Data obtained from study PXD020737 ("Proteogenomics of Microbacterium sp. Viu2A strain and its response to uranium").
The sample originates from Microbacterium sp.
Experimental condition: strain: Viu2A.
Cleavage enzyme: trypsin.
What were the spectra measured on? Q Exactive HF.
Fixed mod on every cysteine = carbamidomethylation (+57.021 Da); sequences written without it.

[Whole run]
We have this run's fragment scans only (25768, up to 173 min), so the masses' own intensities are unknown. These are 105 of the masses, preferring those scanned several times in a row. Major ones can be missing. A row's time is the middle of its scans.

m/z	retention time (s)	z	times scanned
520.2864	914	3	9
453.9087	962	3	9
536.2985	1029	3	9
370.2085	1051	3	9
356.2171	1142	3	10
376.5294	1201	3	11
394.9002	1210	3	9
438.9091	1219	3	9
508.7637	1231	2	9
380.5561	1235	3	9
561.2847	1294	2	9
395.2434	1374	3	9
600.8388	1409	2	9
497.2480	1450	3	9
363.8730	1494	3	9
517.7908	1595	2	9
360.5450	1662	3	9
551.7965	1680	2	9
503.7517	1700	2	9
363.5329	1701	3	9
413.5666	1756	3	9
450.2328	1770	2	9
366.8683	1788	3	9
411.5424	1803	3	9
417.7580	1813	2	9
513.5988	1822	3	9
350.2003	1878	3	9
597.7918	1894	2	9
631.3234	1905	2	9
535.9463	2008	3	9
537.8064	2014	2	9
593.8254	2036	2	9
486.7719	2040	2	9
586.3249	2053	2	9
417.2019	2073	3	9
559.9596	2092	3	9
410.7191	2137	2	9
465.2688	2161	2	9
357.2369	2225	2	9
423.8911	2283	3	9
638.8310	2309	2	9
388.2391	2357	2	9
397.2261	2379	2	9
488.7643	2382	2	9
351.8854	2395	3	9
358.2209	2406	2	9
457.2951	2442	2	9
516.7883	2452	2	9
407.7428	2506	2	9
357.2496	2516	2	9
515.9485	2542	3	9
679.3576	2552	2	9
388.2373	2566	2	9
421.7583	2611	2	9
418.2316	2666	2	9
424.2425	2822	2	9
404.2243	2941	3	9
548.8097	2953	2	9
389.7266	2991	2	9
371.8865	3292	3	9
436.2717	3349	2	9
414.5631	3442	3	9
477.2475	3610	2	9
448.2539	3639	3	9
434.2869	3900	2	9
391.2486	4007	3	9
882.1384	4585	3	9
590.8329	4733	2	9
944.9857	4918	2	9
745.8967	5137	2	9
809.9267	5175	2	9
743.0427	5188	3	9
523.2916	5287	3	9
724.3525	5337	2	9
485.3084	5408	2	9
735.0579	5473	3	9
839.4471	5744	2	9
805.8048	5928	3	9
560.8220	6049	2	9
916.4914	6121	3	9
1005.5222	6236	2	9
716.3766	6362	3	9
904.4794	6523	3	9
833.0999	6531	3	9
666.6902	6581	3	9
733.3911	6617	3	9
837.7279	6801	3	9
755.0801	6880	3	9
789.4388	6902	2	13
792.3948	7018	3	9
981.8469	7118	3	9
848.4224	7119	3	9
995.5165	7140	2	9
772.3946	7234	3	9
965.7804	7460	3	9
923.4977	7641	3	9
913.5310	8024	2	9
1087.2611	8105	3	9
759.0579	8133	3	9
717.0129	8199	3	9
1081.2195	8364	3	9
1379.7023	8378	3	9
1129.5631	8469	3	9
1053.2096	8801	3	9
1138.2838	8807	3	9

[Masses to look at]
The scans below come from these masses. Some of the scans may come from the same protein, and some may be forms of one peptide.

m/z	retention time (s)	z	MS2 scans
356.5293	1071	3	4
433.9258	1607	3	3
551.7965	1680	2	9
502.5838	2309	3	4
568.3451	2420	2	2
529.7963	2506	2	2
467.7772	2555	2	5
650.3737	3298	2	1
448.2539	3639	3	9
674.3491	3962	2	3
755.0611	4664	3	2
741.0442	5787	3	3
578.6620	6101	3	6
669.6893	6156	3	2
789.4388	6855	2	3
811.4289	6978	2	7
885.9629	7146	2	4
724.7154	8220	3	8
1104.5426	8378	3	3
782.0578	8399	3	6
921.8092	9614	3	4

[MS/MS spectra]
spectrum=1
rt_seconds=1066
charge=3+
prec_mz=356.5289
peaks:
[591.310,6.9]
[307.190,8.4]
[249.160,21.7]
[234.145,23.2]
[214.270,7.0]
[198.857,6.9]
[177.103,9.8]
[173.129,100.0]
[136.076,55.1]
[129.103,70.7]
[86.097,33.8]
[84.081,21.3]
Peptide candidates:
- SIYLNKDSK (90%)
Source protein: Succinate--CoA ligase [ADP-forming] subunit alpha (sucD, A0AAJ5VD31, Microbacterium maritypicum)
Fragment ions: 84.081 -> Imm-K-NH3 | 86.097 -> Imm-L/I | 129.103 -> y1-H2O | 136.076 -> Imm-Y | 173.129 -> a2 | 234.145 -> y2 | 591.310 -> b5

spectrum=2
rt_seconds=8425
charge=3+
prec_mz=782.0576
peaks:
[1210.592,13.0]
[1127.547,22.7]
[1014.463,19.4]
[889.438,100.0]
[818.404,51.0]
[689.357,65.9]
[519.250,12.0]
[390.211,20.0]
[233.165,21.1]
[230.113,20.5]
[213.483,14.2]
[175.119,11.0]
Peptide candidates:
- FIDSWHDLLTQVAEGLESQR (90%)
Source protein: Transaldolase (tal, A0ACD4BAX5, Microbacterium maritypicum)
Fragment ions: 175.119 -> y1 | 230.113 -> internal-TQ | 233.165 -> a2 | 390.211 -> y3 | 519.250 -> y4 | 689.357 -> y6 | 818.404 -> y7 | 889.438 -> y8 | 1014.463 -> b8 | 1127.547 -> b9 | 1210.592 -> b10-H2O

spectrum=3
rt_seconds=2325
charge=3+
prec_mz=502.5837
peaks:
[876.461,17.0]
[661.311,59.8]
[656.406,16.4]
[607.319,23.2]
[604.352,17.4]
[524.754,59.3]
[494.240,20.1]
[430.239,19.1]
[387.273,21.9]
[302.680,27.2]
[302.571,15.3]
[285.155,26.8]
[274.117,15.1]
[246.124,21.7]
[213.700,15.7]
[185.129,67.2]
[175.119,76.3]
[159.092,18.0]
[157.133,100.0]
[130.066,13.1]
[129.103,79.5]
Peptide candidates:
- LASWAEEDTATRR (90%)
Source protein: Acetolactate synthase I/II/III large subunit (ilvB, A0A4Y4B804, Microbacterium maritypicum)
Fragment ions: 157.133 -> a2 | 159.092 -> Imm-W | 175.119 -> y1 | 185.129 -> b2 | 246.124 -> internal-SW-CO | 274.117 -> internal-SW | 302.680 -> y5++ | 430.239 -> internal-TATR | 524.754 -> y9++ | 604.352 -> y5 | 661.311 -> y11++

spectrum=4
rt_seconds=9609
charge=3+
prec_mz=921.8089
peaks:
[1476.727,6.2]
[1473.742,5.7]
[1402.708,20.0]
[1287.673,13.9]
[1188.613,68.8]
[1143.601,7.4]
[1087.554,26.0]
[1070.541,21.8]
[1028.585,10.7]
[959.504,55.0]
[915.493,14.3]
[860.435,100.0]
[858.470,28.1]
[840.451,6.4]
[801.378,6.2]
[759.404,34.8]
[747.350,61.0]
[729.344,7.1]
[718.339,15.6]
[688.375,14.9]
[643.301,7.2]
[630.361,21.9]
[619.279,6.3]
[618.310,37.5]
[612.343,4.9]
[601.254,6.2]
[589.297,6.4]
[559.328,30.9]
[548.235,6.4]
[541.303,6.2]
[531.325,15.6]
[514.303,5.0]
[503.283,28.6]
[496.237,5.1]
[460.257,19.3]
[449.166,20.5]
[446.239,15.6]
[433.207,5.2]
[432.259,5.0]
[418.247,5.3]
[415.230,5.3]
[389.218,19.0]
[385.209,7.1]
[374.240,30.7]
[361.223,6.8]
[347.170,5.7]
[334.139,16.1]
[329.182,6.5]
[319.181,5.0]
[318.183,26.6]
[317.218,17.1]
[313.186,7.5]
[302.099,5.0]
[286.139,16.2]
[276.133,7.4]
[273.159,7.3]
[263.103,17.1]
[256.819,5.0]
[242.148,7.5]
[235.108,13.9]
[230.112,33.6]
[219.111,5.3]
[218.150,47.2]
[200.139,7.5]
Peptide candidates:
- AVFAGLAEVGIDFADVTQVLEDEGVAK (99%)
Source protein: Transaldolase (tal, A0ACD4BAX5, Microbacterium maritypicum)
Fragment ions: 200.139 -> y2-H2O | 218.150 -> y2 | 219.111 -> internal-FA | 230.112 -> internal-TQ | 235.108 -> internal-DF-CO | 242.148 -> internal-AGL | 263.103 -> internal-DF | 276.133 -> internal-FAG | 286.139 -> internal-EVG | 302.099 -> internal-DEG | 313.186 -> internal-AGLA | 317.218 -> y3 | 318.183 -> b3 | 329.182 -> internal-VTQ | 334.139 -> internal-DFA | 361.223 -> a4 | 374.240 -> y4 | 385.209 -> internal-VGID | 389.218 -> b4 | 418.247 -> a5 | 433.207 -> internal-GIDF | 446.239 -> b5 | 449.166 -> internal-DFAD | 503.283 -> y5 | 531.325 -> a6 | 559.328 -> b6 | 612.343 -> b7-H2O | 618.310 -> y6 | 630.361 -> b7 | 729.344 -> y7-H2O | 747.350 -> y7 | 759.404 -> b8 | 858.470 -> b9 | 860.435 -> y8 | 915.493 -> b10 | 959.504 -> y9 | 1028.585 -> b11 | 1070.541 -> y10-NH3 | 1087.554 -> y10 | 1143.601 -> b12 | 1188.613 -> y11 | 1287.673 -> y12 | 1402.708 -> y13 | 1473.742 -> y14 | 1476.727 -> b15

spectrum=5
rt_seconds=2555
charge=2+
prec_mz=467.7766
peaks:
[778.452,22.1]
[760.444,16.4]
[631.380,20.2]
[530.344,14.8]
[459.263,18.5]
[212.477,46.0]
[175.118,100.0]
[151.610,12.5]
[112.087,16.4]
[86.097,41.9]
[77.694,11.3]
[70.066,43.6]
Peptide candidates:
- RFILTER (99%)
Source protein: 30S ribosomal protein S2 (rpsB, A0ACD4B1K3, Microbacterium maritypicum)
Fragment ions: 86.097 -> Imm-L/I | 112.087 -> Imm-R-NH3 | 175.118 -> y1 | 459.263 -> prec-NH3++ | 530.344 -> b4 | 631.380 -> y5 | 760.444 -> b6 | 778.452 -> y6

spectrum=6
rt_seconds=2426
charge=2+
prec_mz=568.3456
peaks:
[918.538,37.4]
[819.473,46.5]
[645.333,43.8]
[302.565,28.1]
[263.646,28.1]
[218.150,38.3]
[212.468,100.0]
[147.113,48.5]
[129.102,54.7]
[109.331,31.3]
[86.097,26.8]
Peptide candidates:
- LRVYVTSVAK (90%)
Source protein: Transcription termination/antitermination protein NusA (nusA, A0A4Y4B6R1, Microbacterium maritypicum)
Fragment ions: 86.097 -> Imm-L/I | 129.102 -> y1-H2O | 147.113 -> y1 | 218.150 -> y2 | 819.473 -> b7 | 918.538 -> b8

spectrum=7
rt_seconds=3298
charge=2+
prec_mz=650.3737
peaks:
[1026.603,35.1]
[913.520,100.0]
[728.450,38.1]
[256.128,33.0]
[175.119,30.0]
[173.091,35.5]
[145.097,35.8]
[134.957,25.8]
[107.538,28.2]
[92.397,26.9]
Peptide candidates:
- TATLNAQQALIR (90%)
Source protein: UvrABC system protein C (uvrC, A0A4Y4B2Y4, Microbacterium maritypicum)
Fragment ions: 145.097 -> a2 | 173.091 -> b2 | 175.119 -> y1 | 256.128 -> b3-H2O | 913.520 -> y8 | 1026.603 -> y9

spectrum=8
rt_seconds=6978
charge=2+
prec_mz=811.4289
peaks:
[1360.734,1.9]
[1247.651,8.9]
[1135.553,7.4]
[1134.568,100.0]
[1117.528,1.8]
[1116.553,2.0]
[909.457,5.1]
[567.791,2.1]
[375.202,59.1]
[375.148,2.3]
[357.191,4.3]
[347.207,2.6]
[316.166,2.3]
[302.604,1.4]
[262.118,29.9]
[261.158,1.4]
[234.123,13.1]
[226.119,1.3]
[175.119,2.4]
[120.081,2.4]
Peptide candidates:
- NFLIPQGFATAWTR (90%)
Source protein: 50S ribosomal protein L9 (rplI, A0ACD4B6M7, Microbacterium maritypicum)
Fragment ions: 120.081 -> Imm-F | 175.119 -> y1 | 226.119 -> internal-PQ | 234.123 -> a2 | 261.158 -> internal-FL | 262.118 -> b2 | 347.207 -> a3 | 357.191 -> b3-H2O | 375.202 -> b3 | 567.791 -> y10++ | 909.457 -> y8 | 1116.553 -> y10-H2O | 1134.568 -> y10 | 1247.651 -> y11 | 1360.734 -> y12

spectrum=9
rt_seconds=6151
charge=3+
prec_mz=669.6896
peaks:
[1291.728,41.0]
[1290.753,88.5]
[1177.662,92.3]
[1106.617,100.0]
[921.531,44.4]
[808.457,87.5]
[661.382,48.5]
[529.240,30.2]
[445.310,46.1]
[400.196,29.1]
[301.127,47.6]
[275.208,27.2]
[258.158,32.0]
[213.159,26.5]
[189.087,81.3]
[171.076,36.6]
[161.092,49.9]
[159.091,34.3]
Peptide candidates:
- TSENWVLAGQLFTDGLKK (99%)
Source protein: Sugar ABC transporter substrate-binding protein (xylF, A0A4Y4BA09, Microbacterium maritypicum)
Fragment ions: 159.091 -> Imm-W | 161.092 -> a2 | 171.076 -> b2-H2O | 189.087 -> b2 | 213.159 -> internal-VL | 275.208 -> y2 | 301.127 -> internal-NW | 400.196 -> internal-NWV | 445.310 -> y4 | 529.240 -> internal-ENWV | 661.382 -> y6 | 808.457 -> y7 | 921.531 -> y8 | 1106.617 -> y10 | 1177.662 -> y11 | 1290.753 -> y12

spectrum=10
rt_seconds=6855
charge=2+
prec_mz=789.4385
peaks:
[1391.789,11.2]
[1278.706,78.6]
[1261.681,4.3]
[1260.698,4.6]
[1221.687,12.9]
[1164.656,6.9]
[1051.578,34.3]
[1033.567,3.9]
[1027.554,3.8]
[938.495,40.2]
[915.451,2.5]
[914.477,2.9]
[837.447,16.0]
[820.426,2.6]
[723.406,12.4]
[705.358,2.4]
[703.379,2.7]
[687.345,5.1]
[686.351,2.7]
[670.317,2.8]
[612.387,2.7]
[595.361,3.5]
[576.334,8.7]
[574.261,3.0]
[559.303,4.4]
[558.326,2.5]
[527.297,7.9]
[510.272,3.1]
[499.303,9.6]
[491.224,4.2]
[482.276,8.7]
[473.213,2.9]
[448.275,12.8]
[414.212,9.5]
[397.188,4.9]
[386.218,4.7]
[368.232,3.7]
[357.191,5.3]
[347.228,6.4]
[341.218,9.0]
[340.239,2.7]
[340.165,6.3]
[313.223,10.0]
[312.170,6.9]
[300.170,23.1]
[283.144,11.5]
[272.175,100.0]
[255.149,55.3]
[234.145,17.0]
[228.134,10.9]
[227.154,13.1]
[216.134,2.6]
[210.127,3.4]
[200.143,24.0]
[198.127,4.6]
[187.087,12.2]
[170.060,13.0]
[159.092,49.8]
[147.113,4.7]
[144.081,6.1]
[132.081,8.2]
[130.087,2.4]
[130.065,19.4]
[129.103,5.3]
Peptide candidates:
- WLGGLLTNFQTISK (99%)
Source protein: 30S ribosomal protein S2 (rpsB, A0ACD4B1K3, Microbacterium maritypicum)
Fragment ions: 129.103 -> y1-H2O | 130.087 -> y1-NH3 | 147.113 -> y1 | 159.092 -> Imm-W | 216.134 -> y2-H2O | 228.134 -> internal-LGG | 234.145 -> y2 | 272.175 -> a2 | 300.170 -> b2 | 341.218 -> internal-LGGL | 347.228 -> y3 | 357.191 -> b3 | 386.218 -> a4 | 414.212 -> b4 | 448.275 -> y4 | 491.224 -> internal-TNFQ | 499.303 -> a5 | 527.297 -> b5 | 558.326 -> y5-H2O | 559.303 -> y5-NH3 | 576.334 -> y5 | 723.406 -> y6 | 820.426 -> y7-NH3 | 837.447 -> y7 | 938.495 -> y8 | 1033.567 -> y9-H2O | 1051.578 -> y9 | 1164.656 -> y10 | 1221.687 -> y11 | 1260.698 -> y12-H2O | 1261.681 -> y12-NH3 | 1278.706 -> y12 | 1391.789 -> y13

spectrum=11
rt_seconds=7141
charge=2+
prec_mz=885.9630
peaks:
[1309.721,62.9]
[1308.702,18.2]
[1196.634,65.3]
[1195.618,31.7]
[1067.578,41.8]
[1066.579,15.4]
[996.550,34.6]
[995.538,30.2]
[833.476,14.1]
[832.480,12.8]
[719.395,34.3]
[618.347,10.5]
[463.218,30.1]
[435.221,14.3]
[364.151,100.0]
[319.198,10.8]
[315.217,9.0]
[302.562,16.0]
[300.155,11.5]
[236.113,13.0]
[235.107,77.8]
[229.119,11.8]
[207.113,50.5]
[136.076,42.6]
Peptide candidates:
- YAEVIEAYLTGLETAK (99%)
Source protein: Transaldolase (tal, A0ACD4BAX5, Microbacterium maritypicum)
Fragment ions: 136.076 -> Imm-Y | 207.113 -> a2 | 229.119 -> internal-EV | 235.107 -> b2 | 236.113 -> b2 13C | 300.155 -> internal-AEV | 319.198 -> y3 | 364.151 -> b3 | 435.221 -> a4 | 463.218 -> b4 | 618.347 -> y6 | 719.395 -> y7 | 832.480 -> y8 | 995.538 -> y9 | 1066.579 -> y10 | 1195.618 -> y11 | 1308.702 -> y12

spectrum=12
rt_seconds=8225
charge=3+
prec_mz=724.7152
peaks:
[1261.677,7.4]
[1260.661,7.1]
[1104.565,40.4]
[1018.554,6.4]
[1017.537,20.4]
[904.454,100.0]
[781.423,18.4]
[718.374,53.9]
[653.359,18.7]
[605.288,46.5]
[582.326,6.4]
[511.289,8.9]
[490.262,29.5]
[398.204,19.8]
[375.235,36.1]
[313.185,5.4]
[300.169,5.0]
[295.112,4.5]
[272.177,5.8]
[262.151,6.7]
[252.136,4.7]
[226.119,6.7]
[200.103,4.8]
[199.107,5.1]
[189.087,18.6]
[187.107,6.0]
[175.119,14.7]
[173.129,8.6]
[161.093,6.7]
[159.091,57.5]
Peptide candidates:
- STPTAQLAAAGVSIWLDDLSR (99%)
Source protein: Transaldolase (tal, A0ACD4BAX5, Microbacterium maritypicum)
Fragment ions: 159.091 -> Imm-W | 161.093 -> a2 | 175.119 -> y1 | 187.107 -> internal-VS | 189.087 -> b2 | 199.107 -> internal-TP | 200.103 -> internal-AQ | 262.151 -> y2 | 272.177 -> internal-IW-CO | 300.169 -> internal-IW | 313.185 -> internal-AQL | 375.235 -> y3 | 398.204 -> internal-PTAQ | 490.262 -> y4 | 511.289 -> internal-PTAQL | 582.326 -> internal-PTAQLA | 605.288 -> y5 | 718.374 -> y6 | 904.454 -> y7 | 1017.537 -> y8 | 1104.565 -> y9 | 1260.661 -> y11

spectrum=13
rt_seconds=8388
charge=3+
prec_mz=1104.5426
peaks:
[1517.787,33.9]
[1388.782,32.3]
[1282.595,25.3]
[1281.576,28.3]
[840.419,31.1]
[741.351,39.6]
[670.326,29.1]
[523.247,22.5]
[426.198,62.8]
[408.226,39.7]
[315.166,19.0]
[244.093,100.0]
Peptide candidates:
- DAGVTVIAYDRLIENTEAVDYYVAFDNFK (90%)
Source protein: Sugar ABC transporter substrate-binding protein (xylF, A0A4Y4BA09, Microbacterium maritypicum)
Fragment ions: 244.093 -> b3 | 408.226 -> y3 | 426.198 -> b5-H2O | 523.247 -> y4 | 670.326 -> y5 | 741.351 -> y6 | 840.419 -> y7 | 1281.576 -> y10

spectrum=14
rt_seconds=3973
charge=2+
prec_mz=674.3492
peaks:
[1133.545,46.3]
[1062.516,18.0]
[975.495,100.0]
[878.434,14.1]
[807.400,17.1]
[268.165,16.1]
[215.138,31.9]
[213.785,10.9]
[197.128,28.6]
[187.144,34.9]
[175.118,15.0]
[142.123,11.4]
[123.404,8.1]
Peptide candidates:
- ITASPAAVEAFDR (99%)
Source protein: UPF0256 protein (MLI01_14770, A0A4Y4B787, Microbacterium maritypicum)
Fragment ions: 175.118 -> y1 | 187.144 -> a2 | 197.128 -> b2-H2O | 215.138 -> b2 | 268.165 -> b3-H2O | 807.400 -> y7 | 878.434 -> y8 | 975.495 -> y9 | 1062.516 -> y10 | 1133.545 -> y11

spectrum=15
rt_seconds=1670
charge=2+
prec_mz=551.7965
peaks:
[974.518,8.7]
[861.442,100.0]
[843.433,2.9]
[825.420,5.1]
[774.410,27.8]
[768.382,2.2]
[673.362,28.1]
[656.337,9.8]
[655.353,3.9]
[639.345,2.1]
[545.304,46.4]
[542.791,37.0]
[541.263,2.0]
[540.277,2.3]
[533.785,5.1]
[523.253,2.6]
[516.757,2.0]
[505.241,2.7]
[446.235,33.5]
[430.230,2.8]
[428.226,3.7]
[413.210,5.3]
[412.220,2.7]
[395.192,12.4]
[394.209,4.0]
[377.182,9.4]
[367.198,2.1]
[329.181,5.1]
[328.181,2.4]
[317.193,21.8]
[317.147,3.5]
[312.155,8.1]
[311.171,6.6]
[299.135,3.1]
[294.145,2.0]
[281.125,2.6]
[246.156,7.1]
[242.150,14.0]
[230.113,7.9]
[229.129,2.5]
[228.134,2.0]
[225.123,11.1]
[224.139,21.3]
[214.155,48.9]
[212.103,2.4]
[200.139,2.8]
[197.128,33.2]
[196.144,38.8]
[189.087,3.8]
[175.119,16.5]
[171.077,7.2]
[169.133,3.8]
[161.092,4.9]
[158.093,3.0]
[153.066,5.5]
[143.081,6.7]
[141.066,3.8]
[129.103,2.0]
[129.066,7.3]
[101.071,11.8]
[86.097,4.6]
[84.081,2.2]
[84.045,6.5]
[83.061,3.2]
Peptide candidates:
- QLSTQVEAAR (99%)
Source protein: Sugar ABC transporter substrate-binding protein (xylF, A0A4Y4BA09, Microbacterium maritypicum)
Fragment ions: 84.045 -> Imm-E-H2O | 86.097 -> Imm-L/I | 101.071 -> a1 | 143.081 -> internal-AA | 158.093 -> y1-NH3 | 161.092 -> internal-ST-CO | 171.077 -> internal-ST-H2O | 175.119 -> y1 | 189.087 -> internal-ST | 200.139 -> internal-QV-CO | 212.103 -> internal-TQ-H2O | 214.155 -> a2 | 224.139 -> b2-H2O | 225.123 -> b2-NH3 | 228.134 -> internal-QV | 229.129 -> y2-NH3 | 230.113 -> internal-TQ | 242.150 -> b2 | 246.156 -> y2 | 299.135 -> internal-STQ-H2O | 311.171 -> b3-H2O | 312.155 -> b3-NH3 | 317.147 -> internal-STQ | 317.193 -> y3 | 328.181 -> y6-H2O++ | 329.181 -> b3 | 412.220 -> b4-H2O | 428.226 -> y4-H2O | 430.230 -> b4 | 446.235 -> y4 | 540.277 -> b5-H2O | 541.263 -> b5-NH3 | 542.791 -> prec-H2O++ | 545.304 -> y5 | 639.345 -> b6-H2O | 655.353 -> y6-H2O | 656.337 -> y6-NH3 | 673.362 -> y6 | 768.382 -> b7-H2O | 774.410 -> y7 | 843.433 -> y8-H2O | 861.442 -> y8 | 974.518 -> y9

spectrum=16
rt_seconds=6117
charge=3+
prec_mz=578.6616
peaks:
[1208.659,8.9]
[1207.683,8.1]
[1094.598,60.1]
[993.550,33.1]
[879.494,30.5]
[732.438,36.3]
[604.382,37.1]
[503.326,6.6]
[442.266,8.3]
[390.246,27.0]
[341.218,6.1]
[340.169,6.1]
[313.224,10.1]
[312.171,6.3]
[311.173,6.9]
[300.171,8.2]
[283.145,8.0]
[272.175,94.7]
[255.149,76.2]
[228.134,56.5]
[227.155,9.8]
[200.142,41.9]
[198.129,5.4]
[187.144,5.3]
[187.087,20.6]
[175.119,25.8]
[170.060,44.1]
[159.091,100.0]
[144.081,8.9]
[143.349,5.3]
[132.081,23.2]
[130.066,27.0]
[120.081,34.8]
Relative to scan 10, the neutral mass is about 156.10 Da heavier. The peaks in common include scan 10's b2. Moved by the same mass: scan 10's y2 to 390.246 (y3 here), y3 to 503.326 (y4 here), y4 to 604.382 (y5 here), y5 to 732.438 (y6 here), y7 to 993.550 (y8 here).
Peptide candidates:
- WLGGLLTNFQTISKR (99%)
Source protein: 30S ribosomal protein S2 (rpsB, A0ACD4B1K3, Microbacterium maritypicum)
Fragment ions: 120.081 -> Imm-F | 159.091 -> Imm-W | 175.119 -> y1 | 228.134 -> internal-LGG | 272.175 -> a2 | 300.171 -> b2 | 341.218 -> internal-LGGL | 390.246 -> y3 | 442.266 -> internal-LLTN | 503.326 -> y4 | 604.382 -> y5 | 732.438 -> y6 | 993.550 -> y8 | 1094.598 -> y9 | 1207.683 -> y10

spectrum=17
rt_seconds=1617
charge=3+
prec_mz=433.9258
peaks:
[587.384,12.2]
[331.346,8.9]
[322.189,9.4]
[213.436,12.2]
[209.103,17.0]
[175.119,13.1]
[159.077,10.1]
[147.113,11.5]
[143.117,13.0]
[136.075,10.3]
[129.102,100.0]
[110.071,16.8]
Peptide candidates:
- KEALEAAGVKVGK (60%)
Source protein: Succinate--CoA ligase [ADP-forming] subunit alpha (sucD, A0AAJ5VD31, Microbacterium maritypicum), if the peptide is right
Fragment ions: 129.102 -> y1-H2O | 147.113 -> y1 | 587.384 -> y6

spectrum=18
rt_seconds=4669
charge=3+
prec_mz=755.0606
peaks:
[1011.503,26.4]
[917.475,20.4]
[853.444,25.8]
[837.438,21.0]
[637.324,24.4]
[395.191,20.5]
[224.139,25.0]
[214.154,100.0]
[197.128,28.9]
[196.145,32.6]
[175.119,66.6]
Peptide candidates:
- QLSTQVEAARDAGVTVIAYDR (90%)
Source protein: Sugar ABC transporter substrate-binding protein (xylF, A0A4Y4BA09, Microbacterium maritypicum)
Fragment ions: 175.119 -> y1 | 214.154 -> a2 | 224.139 -> b2-H2O | 637.324 -> y5 | 837.438 -> y7 | 853.444 -> y16++ | 917.475 -> y17++ | 1011.503 -> y19++

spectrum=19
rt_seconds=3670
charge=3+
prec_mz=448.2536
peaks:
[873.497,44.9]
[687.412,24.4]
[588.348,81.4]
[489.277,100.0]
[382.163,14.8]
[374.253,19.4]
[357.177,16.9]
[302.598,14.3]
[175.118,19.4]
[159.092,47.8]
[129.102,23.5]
Peptide candidates:
- TPSAIWVVDAKR (99%)
Source protein: 30S ribosomal protein S2 (rpsB, A0ACD4B1K3, Microbacterium maritypicum)
Fragment ions: 159.092 -> Imm-W | 175.118 -> y1 | 357.177 -> b4 | 374.253 -> y3 | 489.277 -> y4 | 588.348 -> y5 | 687.412 -> y6 | 873.497 -> y7

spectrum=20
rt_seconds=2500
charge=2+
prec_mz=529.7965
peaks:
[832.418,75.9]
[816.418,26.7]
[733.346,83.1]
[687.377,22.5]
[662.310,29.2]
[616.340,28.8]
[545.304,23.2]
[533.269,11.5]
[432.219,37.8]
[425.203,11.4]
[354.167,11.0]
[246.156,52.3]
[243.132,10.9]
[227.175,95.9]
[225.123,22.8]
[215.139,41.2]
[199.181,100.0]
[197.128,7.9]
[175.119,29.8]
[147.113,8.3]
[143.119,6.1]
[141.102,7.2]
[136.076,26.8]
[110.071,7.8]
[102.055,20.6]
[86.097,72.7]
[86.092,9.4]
Peptide candidates:
- LLVAETADAR (99%)
Source protein: UPF0256 protein (MLI01_14770, A0A4Y4B787, Microbacterium maritypicum)
Fragment ions: 86.097 -> Imm-L/I | 102.055 -> Imm-E | 175.119 -> y1 | 199.181 -> a2 | 227.175 -> b2 | 246.156 -> y2 | 432.219 -> y4 | 533.269 -> y5 | 662.310 -> y6 | 733.346 -> y7 | 832.418 -> y8

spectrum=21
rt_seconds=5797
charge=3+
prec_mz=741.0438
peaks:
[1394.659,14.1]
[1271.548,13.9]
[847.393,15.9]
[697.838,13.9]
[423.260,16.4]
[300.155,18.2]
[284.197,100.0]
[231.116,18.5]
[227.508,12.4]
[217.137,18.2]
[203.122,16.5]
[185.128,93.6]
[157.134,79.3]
Peptide candidates:
- AIVMIGEIGGDAEERAADYIK (90%)
Source protein: Succinate--CoA ligase [ADP-forming] subunit alpha (sucD, A0AAJ5VD31, Microbacterium maritypicum)
Fragment ions: 157.134 -> a2 | 185.128 -> b2 | 203.122 -> internal-VM-CO | 231.116 -> internal-VM | 284.197 -> b3 | 300.155 -> internal-IGE | 423.260 -> y3 | 697.838 -> y13++ | 847.393 -> y16++ | 1394.659 -> y13

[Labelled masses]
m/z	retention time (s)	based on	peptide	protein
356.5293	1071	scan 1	SIYLNKDSK	sucD
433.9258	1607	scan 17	KEALEAAGVKVGK (uncertain)	sucD, if the peptide is right
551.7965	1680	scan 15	QLSTQVEAAR	xylF
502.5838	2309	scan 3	LASWAEEDTATRR	ilvB
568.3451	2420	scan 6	LRVYVTSVAK	nusA
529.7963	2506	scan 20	LLVAETADAR	UPF0256 protein (A0A4Y4B787)
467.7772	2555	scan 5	RFILTER	rpsB
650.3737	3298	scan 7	TATLNAQQALIR	uvrC
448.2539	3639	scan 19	TPSAIWVVDAKR	rpsB
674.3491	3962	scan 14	ITASPAAVEAFDR	UPF0256 protein (A0A4Y4B787)
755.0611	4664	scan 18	QLSTQVEAARDAGVTVIAYDR	xylF
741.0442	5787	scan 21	AIVMIGEIGGDAEERAADYIK	sucD
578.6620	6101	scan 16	WLGGLLTNFQTISKR	rpsB
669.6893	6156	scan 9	TSENWVLAGQLFTDGLKK	xylF
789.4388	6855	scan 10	WLGGLLTNFQTISK	rpsB
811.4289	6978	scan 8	NFLIPQGFATAWTR	rplI
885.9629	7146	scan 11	YAEVIEAYLTGLETAK	tal
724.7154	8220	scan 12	STPTAQLAAAGVSIWLDDLSR	tal
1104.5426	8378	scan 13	DAGVTVIAYDRLIENTEAVDYYVAFDNFK	xylF
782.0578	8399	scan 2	FIDSWHDLLTQVAEGLESQR	tal
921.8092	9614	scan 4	AVFAGLAEVGIDFADVTQVLEDEGVAK	tal

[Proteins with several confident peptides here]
- Scans 1 and 21: 2 peptides of Succinate--CoA ligase [ADP-forming] subunit alpha (sucD, A0AAJ5VD31, Microbacterium maritypicum). These scans cover residues 2-10 and 212-232 of its 300 residues. Scan 17 may belong here too.
- Scans 2, 4, 11 and 12: 4 peptides of Transaldolase (tal, A0ACD4BAX5, Microbacterium maritypicum). These scans cover residues 2-22, 174-189 and 324-370 of its 370 residues.
- Scans 5, 10, 16 and 19: 4 peptides of 30S ribosomal protein S2 (rpsB, A0ACD4B1K3, Microbacterium maritypicum). These scans cover residues 29-35, 96-110 and 158-169 of its 316 residues.
- Scans 9, 13, 15 and 18: 4 peptides of Sugar ABC transporter substrate-binding protein (xylF, A0A4Y4BA09, Microbacterium maritypicum). These scans cover residues 55-72 and 115-153 of its 371 residues.
- Scans 14 and 20: 2 peptides of UPF0256 protein (MLI01_14770, A0A4Y4B787, Microbacterium maritypicum). These scans cover residues 268-277 and 408-420 of its 434 residues.